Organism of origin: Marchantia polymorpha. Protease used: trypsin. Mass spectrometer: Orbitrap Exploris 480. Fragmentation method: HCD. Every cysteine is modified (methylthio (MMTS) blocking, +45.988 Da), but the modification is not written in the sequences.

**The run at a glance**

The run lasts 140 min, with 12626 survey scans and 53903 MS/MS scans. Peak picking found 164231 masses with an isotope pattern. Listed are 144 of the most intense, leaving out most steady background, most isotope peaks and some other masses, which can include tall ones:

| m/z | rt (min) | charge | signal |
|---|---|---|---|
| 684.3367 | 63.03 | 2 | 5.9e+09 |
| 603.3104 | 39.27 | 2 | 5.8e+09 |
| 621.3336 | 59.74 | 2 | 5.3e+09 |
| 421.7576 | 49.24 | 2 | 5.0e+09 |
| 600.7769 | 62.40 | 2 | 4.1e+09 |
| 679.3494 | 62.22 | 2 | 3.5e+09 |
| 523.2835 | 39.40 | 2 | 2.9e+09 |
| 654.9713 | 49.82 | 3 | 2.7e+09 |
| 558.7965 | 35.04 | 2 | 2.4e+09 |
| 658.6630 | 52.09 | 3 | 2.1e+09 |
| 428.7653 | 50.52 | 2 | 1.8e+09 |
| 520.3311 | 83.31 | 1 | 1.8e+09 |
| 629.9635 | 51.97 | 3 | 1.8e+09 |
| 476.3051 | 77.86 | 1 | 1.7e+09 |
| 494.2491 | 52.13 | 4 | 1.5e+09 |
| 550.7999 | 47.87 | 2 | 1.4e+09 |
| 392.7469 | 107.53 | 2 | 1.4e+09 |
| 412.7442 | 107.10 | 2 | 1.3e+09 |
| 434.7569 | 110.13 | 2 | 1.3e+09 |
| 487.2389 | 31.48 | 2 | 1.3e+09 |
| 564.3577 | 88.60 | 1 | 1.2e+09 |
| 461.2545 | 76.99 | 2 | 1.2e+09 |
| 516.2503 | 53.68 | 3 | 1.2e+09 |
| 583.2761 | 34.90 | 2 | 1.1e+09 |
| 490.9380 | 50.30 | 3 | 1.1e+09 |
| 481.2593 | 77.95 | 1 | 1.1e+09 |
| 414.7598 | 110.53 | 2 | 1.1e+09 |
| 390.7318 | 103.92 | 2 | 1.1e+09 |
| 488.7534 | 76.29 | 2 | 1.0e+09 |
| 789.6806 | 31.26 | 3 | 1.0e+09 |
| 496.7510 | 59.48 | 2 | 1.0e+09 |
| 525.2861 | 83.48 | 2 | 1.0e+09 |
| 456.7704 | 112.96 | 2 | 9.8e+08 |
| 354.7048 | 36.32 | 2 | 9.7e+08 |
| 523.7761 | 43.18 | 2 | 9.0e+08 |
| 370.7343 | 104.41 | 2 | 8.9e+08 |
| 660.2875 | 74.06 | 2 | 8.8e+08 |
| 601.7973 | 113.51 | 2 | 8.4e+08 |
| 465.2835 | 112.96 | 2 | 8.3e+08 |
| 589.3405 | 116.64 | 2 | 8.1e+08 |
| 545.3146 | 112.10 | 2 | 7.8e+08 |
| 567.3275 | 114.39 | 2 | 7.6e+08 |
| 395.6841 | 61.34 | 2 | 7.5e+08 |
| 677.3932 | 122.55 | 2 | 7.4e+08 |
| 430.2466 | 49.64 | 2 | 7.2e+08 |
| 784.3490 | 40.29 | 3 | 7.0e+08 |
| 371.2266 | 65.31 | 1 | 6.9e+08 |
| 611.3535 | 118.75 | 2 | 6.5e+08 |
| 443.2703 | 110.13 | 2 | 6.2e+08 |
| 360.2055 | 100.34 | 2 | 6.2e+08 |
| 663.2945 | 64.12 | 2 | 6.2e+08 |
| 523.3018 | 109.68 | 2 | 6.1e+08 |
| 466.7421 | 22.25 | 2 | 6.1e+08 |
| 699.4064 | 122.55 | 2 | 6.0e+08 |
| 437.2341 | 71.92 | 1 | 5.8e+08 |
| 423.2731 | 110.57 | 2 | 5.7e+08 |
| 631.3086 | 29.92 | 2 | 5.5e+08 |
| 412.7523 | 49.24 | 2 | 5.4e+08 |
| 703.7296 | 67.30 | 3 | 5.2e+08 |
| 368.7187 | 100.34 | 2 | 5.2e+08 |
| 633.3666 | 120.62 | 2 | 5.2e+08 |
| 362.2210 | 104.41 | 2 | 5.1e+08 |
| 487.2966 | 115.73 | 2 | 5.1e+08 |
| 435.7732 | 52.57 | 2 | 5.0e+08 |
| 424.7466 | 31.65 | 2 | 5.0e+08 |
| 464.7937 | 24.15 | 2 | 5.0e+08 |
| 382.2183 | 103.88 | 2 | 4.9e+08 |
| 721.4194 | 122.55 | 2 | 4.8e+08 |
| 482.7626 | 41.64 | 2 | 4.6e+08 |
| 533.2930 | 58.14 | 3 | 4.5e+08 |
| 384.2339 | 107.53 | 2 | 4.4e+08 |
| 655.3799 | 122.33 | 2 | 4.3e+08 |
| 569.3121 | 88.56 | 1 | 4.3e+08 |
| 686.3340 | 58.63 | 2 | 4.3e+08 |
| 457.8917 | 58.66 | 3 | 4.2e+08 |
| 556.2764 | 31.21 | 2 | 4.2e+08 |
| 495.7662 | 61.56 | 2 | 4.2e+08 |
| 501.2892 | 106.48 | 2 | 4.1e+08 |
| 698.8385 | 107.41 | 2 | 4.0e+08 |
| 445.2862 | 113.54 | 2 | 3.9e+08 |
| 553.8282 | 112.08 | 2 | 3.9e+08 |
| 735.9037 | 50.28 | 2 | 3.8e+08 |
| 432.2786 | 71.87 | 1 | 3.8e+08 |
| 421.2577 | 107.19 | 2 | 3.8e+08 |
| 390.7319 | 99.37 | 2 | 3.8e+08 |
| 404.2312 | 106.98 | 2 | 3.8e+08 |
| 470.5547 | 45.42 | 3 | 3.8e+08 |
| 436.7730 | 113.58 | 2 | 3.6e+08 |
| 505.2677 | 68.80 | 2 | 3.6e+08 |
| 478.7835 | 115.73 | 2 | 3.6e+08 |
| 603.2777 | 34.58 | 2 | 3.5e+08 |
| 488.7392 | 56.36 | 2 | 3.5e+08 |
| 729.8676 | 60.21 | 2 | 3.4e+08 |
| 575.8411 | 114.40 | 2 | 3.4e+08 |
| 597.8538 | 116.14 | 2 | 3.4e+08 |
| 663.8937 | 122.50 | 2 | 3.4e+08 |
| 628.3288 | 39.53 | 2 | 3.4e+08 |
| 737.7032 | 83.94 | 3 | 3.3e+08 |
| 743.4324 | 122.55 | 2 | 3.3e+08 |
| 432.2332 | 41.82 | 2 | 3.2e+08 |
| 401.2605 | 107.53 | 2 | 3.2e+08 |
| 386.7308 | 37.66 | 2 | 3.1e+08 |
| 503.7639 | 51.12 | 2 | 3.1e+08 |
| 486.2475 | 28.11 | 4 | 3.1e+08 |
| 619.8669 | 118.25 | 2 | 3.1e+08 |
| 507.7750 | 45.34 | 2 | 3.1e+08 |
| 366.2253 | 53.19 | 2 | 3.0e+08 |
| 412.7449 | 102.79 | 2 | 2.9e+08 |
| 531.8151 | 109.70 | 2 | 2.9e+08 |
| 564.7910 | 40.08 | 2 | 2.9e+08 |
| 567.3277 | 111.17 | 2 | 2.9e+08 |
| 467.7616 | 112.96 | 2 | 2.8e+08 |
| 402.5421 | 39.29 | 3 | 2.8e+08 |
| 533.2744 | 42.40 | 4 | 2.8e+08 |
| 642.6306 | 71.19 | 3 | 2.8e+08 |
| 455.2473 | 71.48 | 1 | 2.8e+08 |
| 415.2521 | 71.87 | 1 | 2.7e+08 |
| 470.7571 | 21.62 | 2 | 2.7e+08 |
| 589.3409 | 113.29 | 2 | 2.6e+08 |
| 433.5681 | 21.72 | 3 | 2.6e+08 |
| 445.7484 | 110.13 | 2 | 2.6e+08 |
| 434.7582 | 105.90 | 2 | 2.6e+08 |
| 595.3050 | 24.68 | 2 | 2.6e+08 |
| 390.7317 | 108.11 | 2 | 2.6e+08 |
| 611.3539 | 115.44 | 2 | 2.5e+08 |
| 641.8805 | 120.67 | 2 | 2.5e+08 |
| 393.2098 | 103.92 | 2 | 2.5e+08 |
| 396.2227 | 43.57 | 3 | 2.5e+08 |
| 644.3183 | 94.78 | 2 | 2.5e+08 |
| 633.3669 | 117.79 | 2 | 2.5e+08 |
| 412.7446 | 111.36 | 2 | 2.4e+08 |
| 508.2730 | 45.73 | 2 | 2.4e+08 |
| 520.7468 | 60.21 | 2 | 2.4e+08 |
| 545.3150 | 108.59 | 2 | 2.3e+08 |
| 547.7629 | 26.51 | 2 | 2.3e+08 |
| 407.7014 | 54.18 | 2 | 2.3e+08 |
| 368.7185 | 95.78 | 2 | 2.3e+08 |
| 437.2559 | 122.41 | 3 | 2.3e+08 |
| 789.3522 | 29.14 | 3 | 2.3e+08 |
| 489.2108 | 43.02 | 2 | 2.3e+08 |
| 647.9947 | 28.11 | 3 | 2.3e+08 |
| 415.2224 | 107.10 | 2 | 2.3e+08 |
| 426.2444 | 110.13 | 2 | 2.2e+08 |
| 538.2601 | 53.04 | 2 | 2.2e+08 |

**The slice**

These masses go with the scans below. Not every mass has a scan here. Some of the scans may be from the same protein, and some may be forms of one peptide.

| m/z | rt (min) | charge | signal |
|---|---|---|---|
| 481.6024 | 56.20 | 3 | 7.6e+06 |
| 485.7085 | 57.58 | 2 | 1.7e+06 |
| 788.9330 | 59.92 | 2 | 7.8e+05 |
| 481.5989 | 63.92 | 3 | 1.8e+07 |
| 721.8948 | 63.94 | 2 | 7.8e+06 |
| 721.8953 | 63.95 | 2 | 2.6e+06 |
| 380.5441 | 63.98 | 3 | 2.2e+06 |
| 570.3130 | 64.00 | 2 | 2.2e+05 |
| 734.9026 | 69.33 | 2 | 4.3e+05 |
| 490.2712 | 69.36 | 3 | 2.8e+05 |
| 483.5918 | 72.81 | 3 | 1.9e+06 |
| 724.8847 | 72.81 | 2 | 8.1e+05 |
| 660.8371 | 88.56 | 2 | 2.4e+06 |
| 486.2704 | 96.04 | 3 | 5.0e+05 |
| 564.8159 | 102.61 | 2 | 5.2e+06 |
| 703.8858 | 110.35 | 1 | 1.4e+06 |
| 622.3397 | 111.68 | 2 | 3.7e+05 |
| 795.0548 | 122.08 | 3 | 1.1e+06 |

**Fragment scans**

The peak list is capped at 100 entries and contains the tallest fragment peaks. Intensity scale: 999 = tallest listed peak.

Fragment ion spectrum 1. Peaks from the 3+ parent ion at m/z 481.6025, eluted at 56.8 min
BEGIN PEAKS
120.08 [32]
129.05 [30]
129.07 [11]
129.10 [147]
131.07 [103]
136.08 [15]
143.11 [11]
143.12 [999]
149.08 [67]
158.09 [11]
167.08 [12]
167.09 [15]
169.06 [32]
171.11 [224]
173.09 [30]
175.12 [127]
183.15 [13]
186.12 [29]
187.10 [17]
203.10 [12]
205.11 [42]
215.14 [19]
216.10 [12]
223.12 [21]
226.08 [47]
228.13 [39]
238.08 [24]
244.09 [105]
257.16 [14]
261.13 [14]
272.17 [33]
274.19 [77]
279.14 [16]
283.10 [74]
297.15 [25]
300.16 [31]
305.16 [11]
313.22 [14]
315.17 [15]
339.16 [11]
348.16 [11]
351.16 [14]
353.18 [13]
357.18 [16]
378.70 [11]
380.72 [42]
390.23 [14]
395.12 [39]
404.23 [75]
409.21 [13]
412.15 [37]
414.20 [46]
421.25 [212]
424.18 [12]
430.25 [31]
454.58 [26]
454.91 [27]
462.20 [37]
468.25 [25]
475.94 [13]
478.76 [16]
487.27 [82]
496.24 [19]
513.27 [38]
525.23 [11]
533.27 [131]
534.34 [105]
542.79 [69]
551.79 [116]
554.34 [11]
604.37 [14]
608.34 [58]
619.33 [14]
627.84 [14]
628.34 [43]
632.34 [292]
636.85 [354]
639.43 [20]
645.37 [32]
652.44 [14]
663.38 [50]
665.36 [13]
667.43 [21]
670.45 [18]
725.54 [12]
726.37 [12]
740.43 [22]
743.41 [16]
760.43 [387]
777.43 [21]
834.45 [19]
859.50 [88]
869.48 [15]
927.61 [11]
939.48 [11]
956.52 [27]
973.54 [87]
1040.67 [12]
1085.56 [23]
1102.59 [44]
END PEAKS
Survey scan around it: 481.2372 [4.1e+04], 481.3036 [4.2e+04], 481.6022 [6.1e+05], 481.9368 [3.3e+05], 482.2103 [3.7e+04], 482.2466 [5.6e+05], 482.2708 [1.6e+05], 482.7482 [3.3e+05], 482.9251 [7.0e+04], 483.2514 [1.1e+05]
Likeliest peptide: GLGLENVKVETQR
Certainty: confident
Assigned peaks:
| m/z | ion |
|---|---|
| 143.12 | a2 |
| 760.43 | y6 |
| 636.85 | y11++ |
| 632.34 | y5 |
| 171.11 | b2 |
| 533.27 | y4 |
| 175.12 | y1 |
| 551.79 | y9++ |
| 244.09 | EN internal |
| 859.50 | y7 |
| 973.54 | y8 |
| 487.27 | y8++ |
| 404.23 | y3 |
| 542.79 | y9-H2O++ |
| 608.34 | y10++ |
| 226.08 | EN-H2O internal |
| 414.20 | GLEN internal |
| 1102.59 | y9 |
| 628.34 | y11-NH3++ |
| 380.72 | y6++ |
| 228.13 | b3 |
| 300.16 | GLE internal |
| 430.25 | y7++ |
| 956.52 | y8-NH3 |
| 1085.56 | y9-NH3 |
| 478.76 | y8-NH3++ |
| 743.41 | y6-NH3 |
| 357.18 | LEN internal |
| 627.84 | y11-H2O++ |
| 665.36 | b7-H2O |
| 216.10 | EN-CO internal |
| 158.09 | y1-NH3 |
Probable second peptide in the scan: EGNELFVR, charge 2, m/z 482.25; its peaks: y2 274.19, y3 421.25, y4 534.34, y5 663.38, y6 777.43, y7 834.45

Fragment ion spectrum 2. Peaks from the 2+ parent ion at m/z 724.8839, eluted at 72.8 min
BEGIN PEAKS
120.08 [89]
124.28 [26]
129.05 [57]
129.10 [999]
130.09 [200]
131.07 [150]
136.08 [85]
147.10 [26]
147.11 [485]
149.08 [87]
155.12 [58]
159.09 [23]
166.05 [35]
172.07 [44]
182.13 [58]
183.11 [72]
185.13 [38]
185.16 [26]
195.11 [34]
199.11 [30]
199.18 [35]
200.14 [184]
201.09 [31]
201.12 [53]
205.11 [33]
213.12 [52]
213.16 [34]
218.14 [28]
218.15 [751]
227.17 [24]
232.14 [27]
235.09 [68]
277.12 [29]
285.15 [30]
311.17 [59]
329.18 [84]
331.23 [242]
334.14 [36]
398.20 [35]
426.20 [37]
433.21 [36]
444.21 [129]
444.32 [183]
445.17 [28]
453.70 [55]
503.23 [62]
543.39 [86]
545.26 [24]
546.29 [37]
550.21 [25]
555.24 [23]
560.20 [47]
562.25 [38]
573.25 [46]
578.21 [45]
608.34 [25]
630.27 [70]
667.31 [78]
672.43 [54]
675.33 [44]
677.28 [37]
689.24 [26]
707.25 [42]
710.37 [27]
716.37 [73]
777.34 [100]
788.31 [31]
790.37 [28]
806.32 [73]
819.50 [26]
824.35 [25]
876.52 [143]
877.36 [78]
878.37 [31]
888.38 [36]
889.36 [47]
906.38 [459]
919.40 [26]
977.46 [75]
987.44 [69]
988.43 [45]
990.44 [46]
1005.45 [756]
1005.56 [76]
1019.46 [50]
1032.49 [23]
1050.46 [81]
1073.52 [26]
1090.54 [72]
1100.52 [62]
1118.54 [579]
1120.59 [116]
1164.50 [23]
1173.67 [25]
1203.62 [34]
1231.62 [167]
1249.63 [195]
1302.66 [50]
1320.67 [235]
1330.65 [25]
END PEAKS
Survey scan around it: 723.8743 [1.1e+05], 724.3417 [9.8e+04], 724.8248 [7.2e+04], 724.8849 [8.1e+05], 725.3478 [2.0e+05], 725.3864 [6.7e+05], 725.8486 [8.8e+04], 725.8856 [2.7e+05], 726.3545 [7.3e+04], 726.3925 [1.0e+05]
Likeliest peptide: KAEDEGFEVLIAK
Certainty: confident
Assigned peaks:
| m/z | ion |
|---|---|
| 129.10 | y1-H2O |
| 1005.45 | b9 |
| 218.15 | y2 |
| 1118.54 | b10 |
| 147.11 | y1 |
| 906.38 | b8 |
| 331.23 | y3 |
| 1320.67 | y12 |
| 130.09 | y1-NH3 |
| 1249.63 | y11 |
| 200.14 | b2 |
| 444.32 | y4 |
| 1231.62 | b11 |
| 876.52 | y8 |
| 444.21 | b4 |
| 1120.59 | y10 |
| 777.34 | b7 |
| 120.08 | F immonium |
| 543.39 | y5 |
| 329.18 | b3 |
| 1005.56 | y9 |
| 977.46 | a9 |
| 716.37 | precursor-NH3++ |
| 1090.54 | a10 |
| 183.11 | b2-NH3 |
| 630.27 | b6 |
| 987.44 | b9-H2O |
| 1100.52 | b10-H2O |
| 503.23 | b9++ |
| 311.17 | b3-H2O |
| 182.13 | b2-H2O |
| 453.70 | b8++ |
| 672.43 | y6 |
| 201.12 | y2-NH3 |
| 1302.66 | b12 |
| 889.36 | b8-NH3 |
| 573.25 | b5 |
| 988.43 | b9-NH3 |
| 185.13 | IA internal |
| 426.20 | b4-H2O |
| 334.14 | EGF internal |
| 888.38 | b8-H2O |
| 433.21 | GFEV internal |
| 199.18 | LI-CO internal |
| 213.16 | VL internal |
| 1203.62 | a11 |
| 201.09 | AE internal |
| 277.12 | FE internal |
| 185.16 | VL-CO internal |
| 819.50 | y7 |
| 545.26 | a5 |
| 227.17 | LI internal |
| 555.24 | b5-H2O |

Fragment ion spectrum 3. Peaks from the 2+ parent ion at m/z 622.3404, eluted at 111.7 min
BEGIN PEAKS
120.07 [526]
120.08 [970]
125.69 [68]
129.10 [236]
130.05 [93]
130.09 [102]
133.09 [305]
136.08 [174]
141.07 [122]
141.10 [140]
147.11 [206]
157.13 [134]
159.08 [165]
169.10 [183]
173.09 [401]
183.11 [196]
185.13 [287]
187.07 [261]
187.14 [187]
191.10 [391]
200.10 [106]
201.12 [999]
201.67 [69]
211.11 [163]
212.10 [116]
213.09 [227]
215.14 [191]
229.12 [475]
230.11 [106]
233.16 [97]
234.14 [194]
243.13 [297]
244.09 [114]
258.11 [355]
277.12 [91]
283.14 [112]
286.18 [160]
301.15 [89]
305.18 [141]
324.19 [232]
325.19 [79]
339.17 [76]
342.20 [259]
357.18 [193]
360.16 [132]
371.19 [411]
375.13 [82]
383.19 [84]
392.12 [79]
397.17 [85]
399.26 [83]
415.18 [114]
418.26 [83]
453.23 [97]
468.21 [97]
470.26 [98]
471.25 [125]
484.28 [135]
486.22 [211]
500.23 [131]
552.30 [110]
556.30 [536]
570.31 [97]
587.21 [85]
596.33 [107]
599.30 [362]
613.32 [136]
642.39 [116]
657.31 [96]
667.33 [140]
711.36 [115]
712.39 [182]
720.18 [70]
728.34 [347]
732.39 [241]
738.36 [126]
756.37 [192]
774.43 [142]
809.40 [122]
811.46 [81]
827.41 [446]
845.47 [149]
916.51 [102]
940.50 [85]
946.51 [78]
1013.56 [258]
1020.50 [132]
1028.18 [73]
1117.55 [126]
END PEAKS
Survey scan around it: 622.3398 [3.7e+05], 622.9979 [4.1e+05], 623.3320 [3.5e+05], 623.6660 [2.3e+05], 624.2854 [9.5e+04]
Likeliest peptide: EVLEVDAALIAT
Certainty: confident
Assigned peaks:
| m/z | ion |
|---|---|
| 201.12 | a2 |
| 120.07 | y1 |
| 229.12 | b2 |
| 827.41 | b8 |
| 371.19 | DAAL internal |
| 173.09 | y2-H2O |
| 191.10 | y2 |
| 258.11 | DAA internal |
| 342.20 | b3 |
| 324.19 | b3-H2O |
| 357.18 | VDAA internal |
| 756.37 | b7 |
| 211.11 | b2-H2O |
| 286.18 | y3-H2O |
| 667.33 | b6-H2O |
| 738.36 | b7-H2O |
| 471.25 | b4 |
| 809.40 | b8-H2O |
| 415.18 | EVDA internal |
| 552.30 | b5-H2O |
| 453.23 | b4-H2O |
| 570.31 | b5 |
| 940.50 | b9 |
| 399.26 | y4-H2O |

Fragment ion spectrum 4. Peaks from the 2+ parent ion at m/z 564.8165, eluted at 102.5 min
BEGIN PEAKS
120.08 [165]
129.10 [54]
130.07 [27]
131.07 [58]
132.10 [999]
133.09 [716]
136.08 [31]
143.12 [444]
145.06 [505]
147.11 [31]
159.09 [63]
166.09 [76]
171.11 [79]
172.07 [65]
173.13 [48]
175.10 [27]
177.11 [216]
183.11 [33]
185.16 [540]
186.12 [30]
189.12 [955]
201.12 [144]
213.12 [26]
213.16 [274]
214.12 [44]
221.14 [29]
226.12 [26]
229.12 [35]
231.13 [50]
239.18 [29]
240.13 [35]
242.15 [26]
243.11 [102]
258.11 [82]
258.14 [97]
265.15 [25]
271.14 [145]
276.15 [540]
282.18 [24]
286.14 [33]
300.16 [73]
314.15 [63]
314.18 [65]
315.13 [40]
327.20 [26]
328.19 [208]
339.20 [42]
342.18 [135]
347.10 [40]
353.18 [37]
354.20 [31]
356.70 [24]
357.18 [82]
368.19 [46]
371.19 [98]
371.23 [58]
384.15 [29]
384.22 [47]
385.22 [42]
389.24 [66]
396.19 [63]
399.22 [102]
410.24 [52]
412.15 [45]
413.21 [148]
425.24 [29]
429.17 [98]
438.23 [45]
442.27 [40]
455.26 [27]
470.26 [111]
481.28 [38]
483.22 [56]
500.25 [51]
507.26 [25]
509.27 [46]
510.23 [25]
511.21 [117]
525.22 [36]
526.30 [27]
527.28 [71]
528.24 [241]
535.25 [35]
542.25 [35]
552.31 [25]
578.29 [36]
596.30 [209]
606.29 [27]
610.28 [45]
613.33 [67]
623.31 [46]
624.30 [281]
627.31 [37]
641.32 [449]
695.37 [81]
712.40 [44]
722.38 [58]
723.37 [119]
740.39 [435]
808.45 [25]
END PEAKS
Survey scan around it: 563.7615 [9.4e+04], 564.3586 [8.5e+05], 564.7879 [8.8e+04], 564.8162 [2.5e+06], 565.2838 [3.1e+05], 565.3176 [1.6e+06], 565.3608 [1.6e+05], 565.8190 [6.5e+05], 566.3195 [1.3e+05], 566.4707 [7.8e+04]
Likeliest peptide: VLDAAGNVISGL
Certainty: confident
Assigned peaks:
| m/z | ion |
|---|---|
| 132.10 | y1 |
| 189.12 | y2 |
| 276.15 | y3 |
| 185.16 | a2 |
| 145.06 | SG internal |
| 641.32 | b7 |
| 740.39 | b8 |
| 624.30 | b7-NH3 |
| 213.16 | b2 |
| 328.19 | b3 |
| 271.14 | GNV internal |
| 201.12 | IS internal |
| 342.18 | AGNV internal |
| 723.37 | b8-NH3 |
| 470.26 | b5 |
| 399.22 | b4 |
| 243.11 | AGN internal |
| 371.19 | LDAA internal |
| 258.14 | y3-H2O |
| 258.11 | DAA internal |
| 171.11 | y2-H2O |
| 300.16 | LDA internal |
| 527.28 | b6 |
| 613.33 | a7 |
| 389.24 | y4 |
| 172.07 | GN internal |
| 314.15 | AAGN internal |
| 722.38 | b8-H2O |
| 371.23 | y4-H2O |
| 173.13 | IS-CO internal |
| 384.22 | GNVI internal |
| 623.31 | b7-H2O |
| 509.27 | b6-H2O |
| 214.12 | NV internal |
| 712.40 | y8-H2O |
| 442.27 | a5 |
| 315.13 | DAAG internal |
| 229.12 | LD internal |
| 183.11 | IS-H2O internal |
| 186.12 | NV-CO internal |
| 327.20 | NVI internal |

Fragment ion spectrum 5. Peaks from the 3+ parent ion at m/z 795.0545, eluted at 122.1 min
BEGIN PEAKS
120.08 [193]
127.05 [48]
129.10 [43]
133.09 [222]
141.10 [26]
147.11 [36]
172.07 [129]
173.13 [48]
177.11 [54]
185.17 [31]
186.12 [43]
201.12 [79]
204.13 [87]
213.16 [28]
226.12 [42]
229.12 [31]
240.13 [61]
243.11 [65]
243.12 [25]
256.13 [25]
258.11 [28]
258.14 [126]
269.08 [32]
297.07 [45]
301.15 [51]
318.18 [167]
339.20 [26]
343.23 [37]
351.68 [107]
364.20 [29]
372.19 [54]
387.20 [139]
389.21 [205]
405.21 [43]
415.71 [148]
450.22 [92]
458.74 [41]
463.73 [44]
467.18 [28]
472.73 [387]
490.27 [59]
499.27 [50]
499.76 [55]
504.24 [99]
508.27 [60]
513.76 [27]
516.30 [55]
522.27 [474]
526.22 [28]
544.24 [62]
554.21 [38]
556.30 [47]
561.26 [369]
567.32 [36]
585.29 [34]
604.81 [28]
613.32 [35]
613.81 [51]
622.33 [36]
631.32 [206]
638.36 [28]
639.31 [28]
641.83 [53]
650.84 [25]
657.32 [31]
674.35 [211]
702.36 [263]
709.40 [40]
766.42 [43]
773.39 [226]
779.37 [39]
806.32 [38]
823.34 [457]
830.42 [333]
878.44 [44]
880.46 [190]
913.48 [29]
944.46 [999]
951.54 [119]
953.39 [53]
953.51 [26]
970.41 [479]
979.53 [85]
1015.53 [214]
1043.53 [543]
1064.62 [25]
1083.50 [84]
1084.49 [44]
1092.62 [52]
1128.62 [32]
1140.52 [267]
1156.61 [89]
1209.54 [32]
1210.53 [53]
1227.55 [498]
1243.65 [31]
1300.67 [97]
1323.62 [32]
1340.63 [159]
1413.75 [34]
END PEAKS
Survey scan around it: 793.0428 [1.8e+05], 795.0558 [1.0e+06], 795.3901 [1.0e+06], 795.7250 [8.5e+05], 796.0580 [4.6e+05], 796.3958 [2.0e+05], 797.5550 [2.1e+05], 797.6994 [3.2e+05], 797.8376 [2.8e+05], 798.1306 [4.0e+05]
Likeliest peptide: M[Oxidation]RVLDAAGNVISGLFCIGDANGK
Certainty: confident
Assigned peaks:
| m/z | ion |
|---|---|
| 944.46 | b9 |
| 1043.53 | b10 |
| 1227.55 | y12 |
| 970.41 | y9 |
| 522.27 | b10++ |
| 823.34 | y8 |
| 472.73 | b9++ |
| 561.26 | y6 |
| 830.42 | b8 |
| 1140.52 | y11 |
| 702.36 | b6 |
| 773.39 | b7 |
| 1015.53 | a10 |
| 674.35 | y7 |
| 631.32 | b5 |
| 389.21 | y4 |
| 120.08 | F immonium |
| 880.46 | b9-CH4SO |
| 318.18 | y3 |
| 1340.63 | y13 |
| 415.71 | b8++ |
| 387.20 | b7++ |
| 172.07 | GN internal |
| 258.14 | ISG internal |
| 351.68 | b6++ |
| 504.24 | y5 |
| 1300.67 | b13 |
| 1156.61 | b11 |
| 204.13 | y2 |
| 979.53 | b10-CH4SO |
| 1083.50 | y10 |
| 201.12 | IS internal |
| 243.11 | AGN internal |
| 544.24 | y6-NH3 |
| 240.13 | ISG-H2O internal |
| 516.30 | b4 |
| 372.19 | y4-NH3 |
| 641.83 | b13-H2O++ |
| 953.39 | y9-NH3 |
| 1210.53 | y12-NH3 |
| 1092.62 | b11-CH4SO |
| 301.15 | y3-NH3 |
| 613.81 | b12-NH3++ |
| 499.27 | b4-NH3 |
| 173.13 | IS-CO internal |
| 297.07 | FC internal |
| 463.73 | b9-H2O++ |
| 186.12 | y2-H2O |
| 129.10 | y1-H2O |
| 766.42 | b8-CH4SO |
| 405.21 | SGLF internal |
| 709.40 | b7-CH4SO |
| 806.32 | y8-NH3 |
| 147.11 | y1 |
| 622.33 | b12++ |
| 567.32 | b5-CH4SO |
| 1413.75 | b14 |
| 1128.62 | a11 |
| 1209.54 | y12-H2O |
| 269.08 | FC-CO internal |
| 229.12 | LD internal |
| 657.32 | y7-NH3 |
| 185.17 | VL-CO internal |
| 1243.65 | b12 |
| 213.16 | VL internal |
| 467.18 | GLFC internal |
| 258.11 | DAA internal |
| 638.36 | b6-CH4SO |
| 650.84 | b13++ |

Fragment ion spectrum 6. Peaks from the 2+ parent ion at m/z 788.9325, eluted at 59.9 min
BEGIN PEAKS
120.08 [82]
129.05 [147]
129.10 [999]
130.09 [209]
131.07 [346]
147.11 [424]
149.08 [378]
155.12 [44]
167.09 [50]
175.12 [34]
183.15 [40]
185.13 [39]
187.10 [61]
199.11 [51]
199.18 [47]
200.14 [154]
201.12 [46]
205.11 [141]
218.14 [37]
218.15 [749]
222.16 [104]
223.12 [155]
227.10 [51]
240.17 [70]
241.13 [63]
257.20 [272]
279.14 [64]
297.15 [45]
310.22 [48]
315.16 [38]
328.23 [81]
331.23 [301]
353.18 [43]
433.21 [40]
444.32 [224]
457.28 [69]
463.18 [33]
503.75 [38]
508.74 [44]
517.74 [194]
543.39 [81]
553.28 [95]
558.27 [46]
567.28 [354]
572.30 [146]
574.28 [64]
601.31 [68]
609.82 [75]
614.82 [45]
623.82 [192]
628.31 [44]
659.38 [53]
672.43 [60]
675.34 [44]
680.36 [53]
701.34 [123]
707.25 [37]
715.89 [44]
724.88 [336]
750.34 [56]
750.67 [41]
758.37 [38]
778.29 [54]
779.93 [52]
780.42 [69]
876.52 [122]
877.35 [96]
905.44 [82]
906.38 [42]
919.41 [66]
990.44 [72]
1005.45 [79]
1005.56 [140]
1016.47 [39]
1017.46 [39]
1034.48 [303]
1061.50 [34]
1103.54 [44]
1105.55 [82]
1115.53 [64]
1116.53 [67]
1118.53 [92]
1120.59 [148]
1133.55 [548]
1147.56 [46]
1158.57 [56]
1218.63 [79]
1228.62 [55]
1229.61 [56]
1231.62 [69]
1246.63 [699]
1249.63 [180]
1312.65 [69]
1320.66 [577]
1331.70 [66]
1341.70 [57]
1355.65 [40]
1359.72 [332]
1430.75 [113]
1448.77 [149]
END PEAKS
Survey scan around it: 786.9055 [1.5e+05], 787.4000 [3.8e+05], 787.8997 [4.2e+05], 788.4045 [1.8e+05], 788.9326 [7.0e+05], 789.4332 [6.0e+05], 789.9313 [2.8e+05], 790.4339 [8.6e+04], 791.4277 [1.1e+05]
Compared with scan 2, this peptide measures about 128.10 Da heavier. Recurring here: scan 2's y4, y5, y6, y8, y9, y10, y11 and y12. Shifted by that mass: that scan's b2 to 328.23 (b3 here), b3 to 457.28 (b4 here), b4 to 572.30 (b5 here), b5 to 701.34 (b6 here), b6 to 758.37 (b7 here).
Likeliest peptide: KKAEDEGFEVLIAK
Certainty: confident
Assigned peaks:
| m/z | ion |
|---|---|
| 129.10 | y1-H2O |
| 218.15 | y2 |
| 1246.63 | b11 |
| 1320.66 | y12 |
| 1133.55 | b10 |
| 147.11 | y1 |
| 567.28 | b10++ |
| 724.88 | y13++ |
| 1359.72 | b12 |
| 1034.48 | b9 |
| 331.23 | y3 |
| 257.20 | b2 |
| 444.32 | y4 |
| 130.09 | y1-NH3 |
| 517.74 | b9++ |
| 623.82 | b11++ |
| 1249.63 | y11 |
| 200.14 | y2-H2O |
| 1448.77 | y13 |
| 1120.59 | y10 |
| 572.30 | b5 |
| 1005.56 | y9 |
| 701.34 | b6 |
| 876.52 | y8 |
| 1430.75 | b13 |
| 905.44 | b8 |
| 1105.55 | a10 |
| 120.08 | F immonium |
| 543.39 | y5 |
| 328.23 | b3 |
| 1218.63 | a11 |
| 240.17 | b2-NH3 |
| 457.28 | b4 |
| 1231.62 | y11-H2O |
| 780.42 | precursor-NH3++ |
| 1116.53 | b10-H2O 13C |
| 1115.53 | b10-H2O |
| 672.43 | y6 |
| 1341.70 | b12-H2O |
| 1229.61 | b11-NH3 |
| 1228.62 | b11-H2O |
| 680.36 | b12++ |
| 779.93 | precursor-H2O++ |
| 310.22 | b3-H2O |
| 558.27 | b10-H2O++ |
| 201.12 | y2-NH3 |
| 614.82 | b11-H2O++ |
| 508.74 | b9-H2O++ |
| 433.21 | GFEV internal |
| 185.13 | IA internal |
| 1017.46 | b9-NH3 |
| 1016.47 | b9-H2O |
| 758.37 | b7 |
| 463.18 | EGFE internal |

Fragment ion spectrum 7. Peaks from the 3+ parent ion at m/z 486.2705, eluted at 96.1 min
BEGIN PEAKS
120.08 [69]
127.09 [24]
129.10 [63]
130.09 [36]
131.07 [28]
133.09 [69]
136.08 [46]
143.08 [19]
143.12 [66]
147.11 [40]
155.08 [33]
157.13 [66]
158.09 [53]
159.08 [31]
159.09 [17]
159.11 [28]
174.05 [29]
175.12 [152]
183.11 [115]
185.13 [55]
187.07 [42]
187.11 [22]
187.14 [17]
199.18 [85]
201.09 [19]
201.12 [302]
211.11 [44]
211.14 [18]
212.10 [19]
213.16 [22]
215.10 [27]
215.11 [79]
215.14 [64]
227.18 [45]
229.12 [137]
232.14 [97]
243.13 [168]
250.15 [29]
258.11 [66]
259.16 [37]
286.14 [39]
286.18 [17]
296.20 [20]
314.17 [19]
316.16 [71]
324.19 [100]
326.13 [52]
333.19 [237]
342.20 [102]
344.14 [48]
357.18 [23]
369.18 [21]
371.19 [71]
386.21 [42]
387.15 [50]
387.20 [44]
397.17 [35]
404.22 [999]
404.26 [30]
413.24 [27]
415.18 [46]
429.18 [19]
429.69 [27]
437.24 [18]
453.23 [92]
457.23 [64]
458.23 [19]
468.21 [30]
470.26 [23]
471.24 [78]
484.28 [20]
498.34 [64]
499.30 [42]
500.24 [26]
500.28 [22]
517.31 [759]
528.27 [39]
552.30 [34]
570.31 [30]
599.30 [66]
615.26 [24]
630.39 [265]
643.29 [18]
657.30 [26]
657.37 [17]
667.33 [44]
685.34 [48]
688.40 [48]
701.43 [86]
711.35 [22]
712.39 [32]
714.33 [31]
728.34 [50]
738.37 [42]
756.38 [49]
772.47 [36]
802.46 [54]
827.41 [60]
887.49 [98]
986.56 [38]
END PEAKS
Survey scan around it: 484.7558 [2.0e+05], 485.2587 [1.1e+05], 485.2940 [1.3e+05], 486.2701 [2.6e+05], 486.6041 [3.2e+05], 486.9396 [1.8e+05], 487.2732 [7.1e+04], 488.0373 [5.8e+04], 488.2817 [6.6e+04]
Against scan 3, this peptide measures about 213.12 Da heavier. Shared peaks include that scan's b2, b3, b4, b5, b7 and b8. Moved by the same mass: that scan's y1 to 333.19 (y3 here), y2 to 404.22 (y4 here).
Likeliest peptide: EVLEVDAALIATGR
Certainty: confident
Assigned peaks:
| m/z | ion |
|---|---|
| 404.22 | y4 |
| 517.31 | y5 |
| 201.12 | a2 |
| 630.39 | y6 |
| 333.19 | y3 |
| 243.13 | LE internal |
| 175.12 | y1 |
| 229.12 | b2 |
| 342.20 | b3 |
| 324.19 | b3-H2O |
| 887.49 | y9 |
| 232.14 | y2 |
| 453.23 | b4-H2O |
| 701.43 | y7 |
| 199.18 | LI-CO internal |
| 215.11 | y2-NH3 |
| 471.24 | b4 |
| 316.16 | y3-NH3 |
| 371.19 | DAAL internal |
| 157.13 | AL-CO internal |
| 258.11 | DAA internal |
| 457.23 | LEVD internal |
| 215.14 | LE-CO internal |
| 827.41 | b8 |
| 185.13 | AL internal |
| 158.09 | y1-NH3 |
| 326.13 | EVD-H2O internal |
| 756.38 | b7 |
| 344.14 | EVD internal |
| 685.34 | b6 |
| 415.18 | EVDA internal |
| 227.18 | LI internal |
| 211.11 | b2-H2O |
| 667.33 | b6-H2O |
| 387.20 | y4-NH3 |
| 187.07 | DA internal |
| 738.37 | b7-H2O |
| 386.21 | y4-H2O |
| 499.30 | y5-H2O |
| 286.14 | VDA internal |
| 986.56 | y10 |
| 259.16 | y5++ |
| 772.47 | y8 |
| 552.30 | b5-H2O |
| 159.08 | TG internal |
| 570.31 | b5 |
| 250.15 | y5-H2O++ |
| 215.10 | VD internal |
| 357.18 | VDAA internal |
| 187.11 | VD-CO internal |
| 213.16 | VL internal |
| 500.28 | y5-NH3 |
| 143.08 | AA internal |
| 286.18 | IAT internal |

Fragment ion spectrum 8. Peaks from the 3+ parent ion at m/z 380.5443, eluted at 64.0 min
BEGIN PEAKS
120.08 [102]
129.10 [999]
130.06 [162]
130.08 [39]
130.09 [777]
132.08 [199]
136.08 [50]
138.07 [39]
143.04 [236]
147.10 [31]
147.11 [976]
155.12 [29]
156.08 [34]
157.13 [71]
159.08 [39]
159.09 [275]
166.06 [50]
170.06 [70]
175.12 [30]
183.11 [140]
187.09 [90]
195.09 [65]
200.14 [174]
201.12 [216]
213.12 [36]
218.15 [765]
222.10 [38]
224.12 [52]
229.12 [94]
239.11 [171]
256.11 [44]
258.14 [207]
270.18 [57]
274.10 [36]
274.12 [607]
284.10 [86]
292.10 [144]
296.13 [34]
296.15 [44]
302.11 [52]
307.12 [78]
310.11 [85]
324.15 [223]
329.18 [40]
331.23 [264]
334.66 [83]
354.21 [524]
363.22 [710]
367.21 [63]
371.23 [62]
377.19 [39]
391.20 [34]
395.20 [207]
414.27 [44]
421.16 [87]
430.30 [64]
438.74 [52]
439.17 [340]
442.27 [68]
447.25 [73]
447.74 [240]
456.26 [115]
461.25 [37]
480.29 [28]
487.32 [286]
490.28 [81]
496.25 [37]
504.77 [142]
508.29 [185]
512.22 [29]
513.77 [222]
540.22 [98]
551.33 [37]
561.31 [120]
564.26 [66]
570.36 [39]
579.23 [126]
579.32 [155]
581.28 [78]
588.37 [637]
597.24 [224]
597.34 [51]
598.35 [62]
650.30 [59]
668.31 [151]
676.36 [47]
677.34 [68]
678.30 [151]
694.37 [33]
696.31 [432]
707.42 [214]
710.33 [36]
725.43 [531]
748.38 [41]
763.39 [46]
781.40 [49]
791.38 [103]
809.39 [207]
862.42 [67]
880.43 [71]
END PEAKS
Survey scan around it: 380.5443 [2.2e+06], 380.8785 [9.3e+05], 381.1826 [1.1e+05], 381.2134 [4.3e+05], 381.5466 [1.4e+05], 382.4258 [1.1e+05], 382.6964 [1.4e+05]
Likeliest peptide: IDWHTGVLAK
Certainty: confident
Assigned peaks:
| m/z | ion |
|---|---|
| 129.10 | y1-H2O |
| 147.11 | y1 |
| 130.09 | y1-NH3 |
| 218.15 | y2 |
| 363.22 | y7++ |
| 588.37 | y6 |
| 274.12 | DW-CO internal |
| 725.43 | y7 |
| 354.21 | y7-H2O++ |
| 439.17 | DWH internal |
| 487.32 | y5 |
| 159.09 | W immonium |
| 331.23 | y3 |
| 447.74 | y8-NH3++ |
| 324.15 | WH internal |
| 513.77 | y9++ |
| 201.12 | a2 |
| 707.42 | y7-H2O |
| 809.39 | b7 |
| 395.20 | HTGV internal |
| 258.14 | TGV internal |
| 200.14 | y2-H2O |
| 239.11 | HT internal |
| 504.77 | y9-H2O++ |
| 456.26 | y8++ |
| 791.38 | b7-H2O |
| 540.22 | DWHT internal |
| 229.12 | b2 |
| 447.25 | y8-H2O++ |
| 430.30 | y4 |
| 371.23 | TGVL internal |
| 270.18 | GVL internal |
| 302.11 | DW internal |
| 781.40 | a7 |
| 296.15 | WH-CO internal |
| 570.36 | y6-H2O |
| 159.08 | TG internal |
| 710.33 | b6 |
| 296.13 | HTG internal |

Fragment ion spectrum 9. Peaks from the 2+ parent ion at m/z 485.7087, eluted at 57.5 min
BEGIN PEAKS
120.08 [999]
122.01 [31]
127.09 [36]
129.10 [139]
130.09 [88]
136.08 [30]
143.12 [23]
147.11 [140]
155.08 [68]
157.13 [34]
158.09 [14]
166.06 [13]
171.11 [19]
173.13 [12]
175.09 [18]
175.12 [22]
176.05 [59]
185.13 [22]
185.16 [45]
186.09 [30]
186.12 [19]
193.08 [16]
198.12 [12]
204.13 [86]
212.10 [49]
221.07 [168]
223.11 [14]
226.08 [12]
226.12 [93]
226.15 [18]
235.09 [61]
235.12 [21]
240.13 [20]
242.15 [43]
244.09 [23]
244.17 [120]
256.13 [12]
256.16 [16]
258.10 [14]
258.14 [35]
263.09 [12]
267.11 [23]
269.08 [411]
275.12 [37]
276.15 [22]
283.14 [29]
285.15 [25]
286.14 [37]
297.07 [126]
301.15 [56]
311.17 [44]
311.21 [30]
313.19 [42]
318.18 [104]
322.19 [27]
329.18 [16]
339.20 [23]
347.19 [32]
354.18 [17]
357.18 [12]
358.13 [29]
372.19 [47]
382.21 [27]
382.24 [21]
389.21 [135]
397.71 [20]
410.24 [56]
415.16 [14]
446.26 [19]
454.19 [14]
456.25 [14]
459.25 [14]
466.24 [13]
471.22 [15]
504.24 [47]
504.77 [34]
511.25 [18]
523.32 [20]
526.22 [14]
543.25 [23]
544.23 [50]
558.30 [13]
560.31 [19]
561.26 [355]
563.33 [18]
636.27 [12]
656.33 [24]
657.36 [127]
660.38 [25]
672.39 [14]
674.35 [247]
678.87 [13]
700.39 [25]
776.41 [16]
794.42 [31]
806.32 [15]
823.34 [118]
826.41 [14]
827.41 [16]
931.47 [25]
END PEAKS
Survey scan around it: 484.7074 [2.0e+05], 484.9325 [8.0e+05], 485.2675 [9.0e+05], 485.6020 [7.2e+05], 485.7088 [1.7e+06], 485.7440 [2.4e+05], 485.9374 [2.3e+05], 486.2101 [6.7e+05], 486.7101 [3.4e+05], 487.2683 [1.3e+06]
Against scan 5, the neutral mass is about 1412.74 Da lighter. The peaks in common include that scan's y1, y2, y3, y4, y5, y6, y7 and y8.
Likeliest peptide: FCIGDANGK
Certainty: confident
Assigned peaks:
| m/z | ion |
|---|---|
| 120.08 | F immonium |
| 269.08 | a2 |
| 561.26 | y6 |
| 674.35 | y7 |
| 147.11 | y1 |
| 129.10 | y1-H2O |
| 389.21 | y4 |
| 297.07 | b2 |
| 823.34 | y8 |
| 318.18 | y3 |
| 130.09 | y1-NH3 |
| 204.13 | y2 |
| 235.09 | CI-CO internal |
| 301.15 | y3-NH3 |
| 544.23 | y6-NH3 |
| 504.24 | y5 |
| 372.19 | y4-NH3 |
| 286.14 | IGD internal |
| 186.09 | AN internal |
| 358.13 | GDAN internal |
| 656.33 | y7-H2O |
| 543.25 | y6-H2O |
| 143.12 | IG-CO internal |
| 244.09 | GDA internal |
| 171.11 | IG internal |
| 186.12 | y2-H2O |
| 806.32 | y8-NH3 |
| 158.09 | AN-CO internal |
| 263.09 | CI internal |
| 357.18 | IGDA internal |

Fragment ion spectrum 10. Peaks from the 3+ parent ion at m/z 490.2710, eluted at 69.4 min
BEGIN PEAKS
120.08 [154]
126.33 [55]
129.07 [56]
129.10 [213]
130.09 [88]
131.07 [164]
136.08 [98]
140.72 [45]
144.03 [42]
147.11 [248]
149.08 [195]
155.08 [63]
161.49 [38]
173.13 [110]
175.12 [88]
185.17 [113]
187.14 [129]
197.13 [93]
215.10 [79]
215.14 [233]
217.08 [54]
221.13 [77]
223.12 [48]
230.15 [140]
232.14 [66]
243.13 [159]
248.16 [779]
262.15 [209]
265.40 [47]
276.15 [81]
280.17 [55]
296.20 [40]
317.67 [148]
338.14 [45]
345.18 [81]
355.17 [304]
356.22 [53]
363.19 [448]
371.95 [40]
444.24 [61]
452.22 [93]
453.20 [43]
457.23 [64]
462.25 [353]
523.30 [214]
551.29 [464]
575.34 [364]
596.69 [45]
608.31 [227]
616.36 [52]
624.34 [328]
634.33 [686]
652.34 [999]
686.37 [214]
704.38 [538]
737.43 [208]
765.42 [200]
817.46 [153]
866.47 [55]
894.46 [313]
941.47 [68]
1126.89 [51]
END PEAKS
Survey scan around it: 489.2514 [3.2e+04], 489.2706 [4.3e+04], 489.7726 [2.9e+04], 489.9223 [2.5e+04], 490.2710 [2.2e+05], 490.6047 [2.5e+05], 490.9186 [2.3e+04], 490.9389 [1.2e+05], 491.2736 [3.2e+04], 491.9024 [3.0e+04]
Likeliest peptide: [Delta:H(2)C(2)]-DGRPVTIELVDTK
Certainty: probable
Assigned peaks:
| m/z | ion |
|---|---|
| 652.34 | b6 |
| 248.16 | y2 |
| 634.33 | b6-H2O |
| 704.38 | y6 |
| 551.29 | b5 |
| 363.19 | y3 |
| 575.34 | y5 |
| 462.25 | y4 |
| 624.34 | a6 |
| 894.46 | b8 |
| 355.17 | b3 |
| 147.11 | y1 |
| 215.14 | TI internal |
| 523.30 | a5 |
| 686.37 | y6-H2O |
| 129.10 | y1-H2O |
| 737.43 | a7 |
| 765.42 | b7 |
| 243.13 | IE internal |
| 817.46 | y7 |
| 317.67 | b6-H2O++ |
| 230.15 | y2-H2O |
| 187.14 | TI-CO internal |
| 197.13 | PV internal |
| 452.22 | b4 |
| 130.09 | y1-NH3 |
| 345.18 | y3-H2O |
| 276.15 | b5++ |
| 215.10 | VD internal |
| 457.23 | ELVD internal |
| 444.24 | y4-H2O |
| 866.47 | a8 |
| 217.08 | DT internal |
| 356.22 | IEL internal |
| 223.12 | y4-NH3++ |
| 338.14 | b3-NH3 |

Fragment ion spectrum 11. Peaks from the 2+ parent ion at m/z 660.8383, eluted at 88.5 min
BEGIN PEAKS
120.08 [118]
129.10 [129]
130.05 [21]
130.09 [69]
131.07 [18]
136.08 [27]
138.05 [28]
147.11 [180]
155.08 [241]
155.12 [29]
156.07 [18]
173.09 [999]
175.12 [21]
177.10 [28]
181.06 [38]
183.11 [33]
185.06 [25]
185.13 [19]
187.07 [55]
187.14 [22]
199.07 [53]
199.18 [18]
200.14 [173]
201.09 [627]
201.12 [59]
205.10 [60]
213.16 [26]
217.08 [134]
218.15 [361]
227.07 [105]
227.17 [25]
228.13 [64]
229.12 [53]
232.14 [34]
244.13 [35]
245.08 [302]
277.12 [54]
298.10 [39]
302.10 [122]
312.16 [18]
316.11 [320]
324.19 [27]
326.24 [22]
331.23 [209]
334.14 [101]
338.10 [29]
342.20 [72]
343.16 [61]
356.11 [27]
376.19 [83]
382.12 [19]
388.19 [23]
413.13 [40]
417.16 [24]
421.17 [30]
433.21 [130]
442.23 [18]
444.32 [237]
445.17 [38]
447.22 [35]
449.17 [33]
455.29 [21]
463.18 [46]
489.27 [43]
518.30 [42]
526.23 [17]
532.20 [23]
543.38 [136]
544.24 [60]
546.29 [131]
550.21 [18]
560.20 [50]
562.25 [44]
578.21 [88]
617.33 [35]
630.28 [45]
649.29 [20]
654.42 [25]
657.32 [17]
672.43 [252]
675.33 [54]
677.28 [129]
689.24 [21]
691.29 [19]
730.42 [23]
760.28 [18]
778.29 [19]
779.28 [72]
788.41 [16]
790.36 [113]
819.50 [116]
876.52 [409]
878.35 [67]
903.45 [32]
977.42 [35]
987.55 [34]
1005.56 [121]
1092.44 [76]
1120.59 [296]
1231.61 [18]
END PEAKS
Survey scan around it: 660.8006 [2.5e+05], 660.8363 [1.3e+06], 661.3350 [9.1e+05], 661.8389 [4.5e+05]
Against scan 2, this peptide measures about 128.09 Da lighter. Shared peaks include scan 2's y3, y4, y5, y6, y7, y8, y9 and y10. Moved by the same mass: that scan's b3 to 201.09 (b2 here), b4 to 316.11 (b3 here), b8 to 778.29 (b7 here).
Likeliest peptide: AEDEGFEVLIAK
Certainty: confident
Assigned peaks:
| m/z | ion |
|---|---|
| 173.09 | a2 |
| 201.09 | b2 |
| 876.52 | y8 |
| 218.15 | y2 |
| 316.11 | b3 |
| 245.08 | ED internal |
| 1120.59 | y10 |
| 672.43 | y6 |
| 444.32 | y4 |
| 331.23 | y3 |
| 147.11 | y1 |
| 200.14 | y2-H2O |
| 543.38 | y5 |
| 217.08 | ED-CO internal |
| 433.21 | GFEV internal |
| 129.10 | y1-H2O |
| 302.10 | DEG internal |
| 1005.56 | y9 |
| 120.08 | F immonium |
| 819.50 | y7 |
| 227.07 | ED-H2O internal |
| 334.14 | EGF internal |
| 376.19 | FEV internal |
| 342.20 | EVL internal |
| 130.09 | y1-NH3 |
| 205.10 | GF internal |
| 201.12 | y2-NH3 |
| 187.07 | EG internal |
| 277.12 | FE internal |
| 229.12 | EV internal |
| 463.18 | EGFE internal |
| 489.27 | FEVL internal |
| 298.10 | b3-H2O |
| 987.55 | y9-H2O |
| 449.17 | DEGF internal |
| 177.10 | GF-CO internal |
| 324.19 | EVL-H2O internal |
| 213.16 | VL internal |
| 227.17 | LI internal |
| 654.42 | y6-H2O |
| 326.24 | VLI internal |
| 455.29 | EVLI internal |
| 778.29 | b7 |
| 185.13 | IA internal |
| 760.28 | b7-H2O |
| 199.18 | LI-CO internal |
| 1231.61 | y11-H2O |

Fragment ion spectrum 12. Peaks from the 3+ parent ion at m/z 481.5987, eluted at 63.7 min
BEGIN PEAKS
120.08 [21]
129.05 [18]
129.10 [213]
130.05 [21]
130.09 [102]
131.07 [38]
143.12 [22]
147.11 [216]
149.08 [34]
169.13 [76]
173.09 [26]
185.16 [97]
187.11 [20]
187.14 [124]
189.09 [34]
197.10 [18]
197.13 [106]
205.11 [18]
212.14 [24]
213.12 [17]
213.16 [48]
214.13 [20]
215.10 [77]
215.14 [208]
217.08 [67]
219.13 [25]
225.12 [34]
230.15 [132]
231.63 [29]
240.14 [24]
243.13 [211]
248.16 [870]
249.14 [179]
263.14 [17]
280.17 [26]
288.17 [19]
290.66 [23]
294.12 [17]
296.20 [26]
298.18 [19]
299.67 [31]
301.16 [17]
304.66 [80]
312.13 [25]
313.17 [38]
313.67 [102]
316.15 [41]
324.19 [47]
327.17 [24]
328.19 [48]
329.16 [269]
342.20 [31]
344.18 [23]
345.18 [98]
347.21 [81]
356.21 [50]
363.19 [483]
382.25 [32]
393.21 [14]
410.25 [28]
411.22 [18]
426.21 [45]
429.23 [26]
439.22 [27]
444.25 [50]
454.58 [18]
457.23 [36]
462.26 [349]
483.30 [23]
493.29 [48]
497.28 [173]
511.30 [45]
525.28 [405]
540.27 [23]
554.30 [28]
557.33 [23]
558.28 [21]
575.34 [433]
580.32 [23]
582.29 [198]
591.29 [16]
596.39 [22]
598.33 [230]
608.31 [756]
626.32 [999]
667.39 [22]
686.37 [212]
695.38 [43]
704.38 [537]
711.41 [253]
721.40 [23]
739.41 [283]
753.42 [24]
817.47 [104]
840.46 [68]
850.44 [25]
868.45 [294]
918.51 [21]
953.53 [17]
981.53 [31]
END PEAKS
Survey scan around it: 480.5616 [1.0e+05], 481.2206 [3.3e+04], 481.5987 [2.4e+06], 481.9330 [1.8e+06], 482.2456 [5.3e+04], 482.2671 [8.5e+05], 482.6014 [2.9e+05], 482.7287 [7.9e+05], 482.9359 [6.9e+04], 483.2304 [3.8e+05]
Against scan 10, the neutral mass is about 26.02 Da lighter. The peaks in common include scan 10's y1, y2, y3, y4, y5, y6 and y7. Moved by the same mass, divided by the ion's charge: that scan's b3 to 329.16, b4 to 426.21, b5 to 525.28, b5++ to 263.14, b6 to 626.32.
Likeliest peptide: DGRPVTIELVDTK
Certainty: confident
Assigned peaks:
| m/z | ion |
|---|---|
| 626.32 | b6 |
| 248.16 | y2 |
| 608.31 | b6-H2O |
| 704.38 | y6 |
| 363.19 | y3 |
| 575.34 | y5 |
| 525.28 | b5 |
| 462.26 | y4 |
| 868.45 | b8 |
| 739.41 | b7 |
| 329.16 | b3 |
| 711.41 | a7 |
| 598.33 | a6 |
| 147.11 | y1 |
| 129.10 | y1-H2O |
| 686.37 | y6-H2O |
| 243.13 | IE internal |
| 215.14 | TI internal |
| 497.28 | a5 |
| 230.15 | y2-H2O |
| 187.14 | TI-CO internal |
| 197.13 | PV internal |
| 817.47 | y7 |
| 130.09 | y1-NH3 |
| 313.67 | b6++ |
| 345.18 | y3-H2O |
| 185.16 | LV-CO internal |
| 304.66 | b6-H2O++ |
| 215.10 | VD internal |
| 169.13 | PV-CO internal |
| 840.46 | a8 |
| 217.08 | DT internal |
| 444.25 | y4-H2O |
| 213.16 | LV internal |
| 328.19 | LVD internal |
| 324.19 | ELV-H2O internal |
| 426.21 | b4 |
| 316.15 | VDT internal |
| 457.23 | ELVD internal |
| 189.09 | DT-CO internal |
| 225.12 | IE-H2O internal |
| 981.53 | b9 |
| 342.20 | ELV internal |
| 410.25 | GRPV internal |
| 429.23 | LVDT internal |
| 280.17 | PVT-H2O internal |
| 173.09 | y3-H2O++ |
| 312.13 | b3-NH3 |
| 850.44 | b8-H2O |
| 344.18 | y6-NH3++ |
| 557.33 | y5-H2O |
| 721.40 | b7-H2O |
| 918.51 | y8 |
| 214.13 | GR internal |
| 187.11 | VD-CO internal |
| 298.18 | PVT internal |
| 288.17 | y5++ |
| 953.53 | a9 |
| 301.16 | a3 |
| 263.14 | b5++ |

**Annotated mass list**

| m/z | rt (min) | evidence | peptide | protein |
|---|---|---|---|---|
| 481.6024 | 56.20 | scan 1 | GLGLENVKVETQR | Dihydrolipoyl dehydrogenase (A0A176VSI1) |
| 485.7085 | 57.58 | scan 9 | FCIGDANGK | Dihydrolipoyl dehydrogenase (A0A176VSI1) |
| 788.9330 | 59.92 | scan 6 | KKAEDEGFEVLIAK | Dihydrolipoyl dehydrogenase (A0A176VSI1) |
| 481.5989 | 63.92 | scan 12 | DGRPVTIELVDTK | Dihydrolipoyl dehydrogenase (A0A176VSI1) |
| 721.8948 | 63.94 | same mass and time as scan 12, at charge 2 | DGRPVTIELVDTK | Dihydrolipoyl dehydrogenase (A0A176VSI1) |
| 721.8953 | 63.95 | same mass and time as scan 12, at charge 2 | DGRPVTIELVDTK | Dihydrolipoyl dehydrogenase (A0A176VSI1) |
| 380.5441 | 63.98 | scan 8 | IDWHTGVLAK | Dihydrolipoyl dehydrogenase (A0A176VSI1) |
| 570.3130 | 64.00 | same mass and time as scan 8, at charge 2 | IDWHTGVLAK | Dihydrolipoyl dehydrogenase (A0A176VSI1) |
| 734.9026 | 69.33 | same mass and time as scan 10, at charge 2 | [Delta:H(2)C(2)]-DGRPVTIELVDTK | Dihydrolipoyl dehydrogenase (A0A176VSI1) |
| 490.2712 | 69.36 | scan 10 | [Delta:H(2)C(2)]-DGRPVTIELVDTK | Dihydrolipoyl dehydrogenase (A0A176VSI1) |
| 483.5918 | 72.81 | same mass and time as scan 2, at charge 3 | KAEDEGFEVLIAK | Dihydrolipoyl dehydrogenase (A0A176VSI1) |
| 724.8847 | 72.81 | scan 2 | KAEDEGFEVLIAK | Dihydrolipoyl dehydrogenase (A0A176VSI1) |
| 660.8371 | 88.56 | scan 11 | AEDEGFEVLIAK | Dihydrolipoyl dehydrogenase (A0A176VSI1) |
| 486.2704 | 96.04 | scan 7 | EVLEVDAALIATGR | Dihydrolipoyl dehydrogenase (A0A176VSI1) |
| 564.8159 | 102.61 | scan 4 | VLDAAGNVISGL | Dihydrolipoyl dehydrogenase (A0A176VSI1) |
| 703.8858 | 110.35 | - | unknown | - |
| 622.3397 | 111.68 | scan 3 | EVLEVDAALIAT | Dihydrolipoyl dehydrogenase (A0A176VSI1) |
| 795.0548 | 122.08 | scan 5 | M[Oxidation]RVLDAAGNVISGLFCIGDANGK | Dihydrolipoyl dehydrogenase (A0A176VSI1) |

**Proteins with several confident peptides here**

- Scans 1, 2, 3, 4, 5, 6, 7, 8, 9, 10, 11 and 12: 11 peptides of Dihydrolipoyl dehydrogenase (AXG93_369s1030, A0A176VSI1). These scans cover residues 321-330, 337-349, 355-368, 374-386, 395-417 and 469-482 of its 580 residues.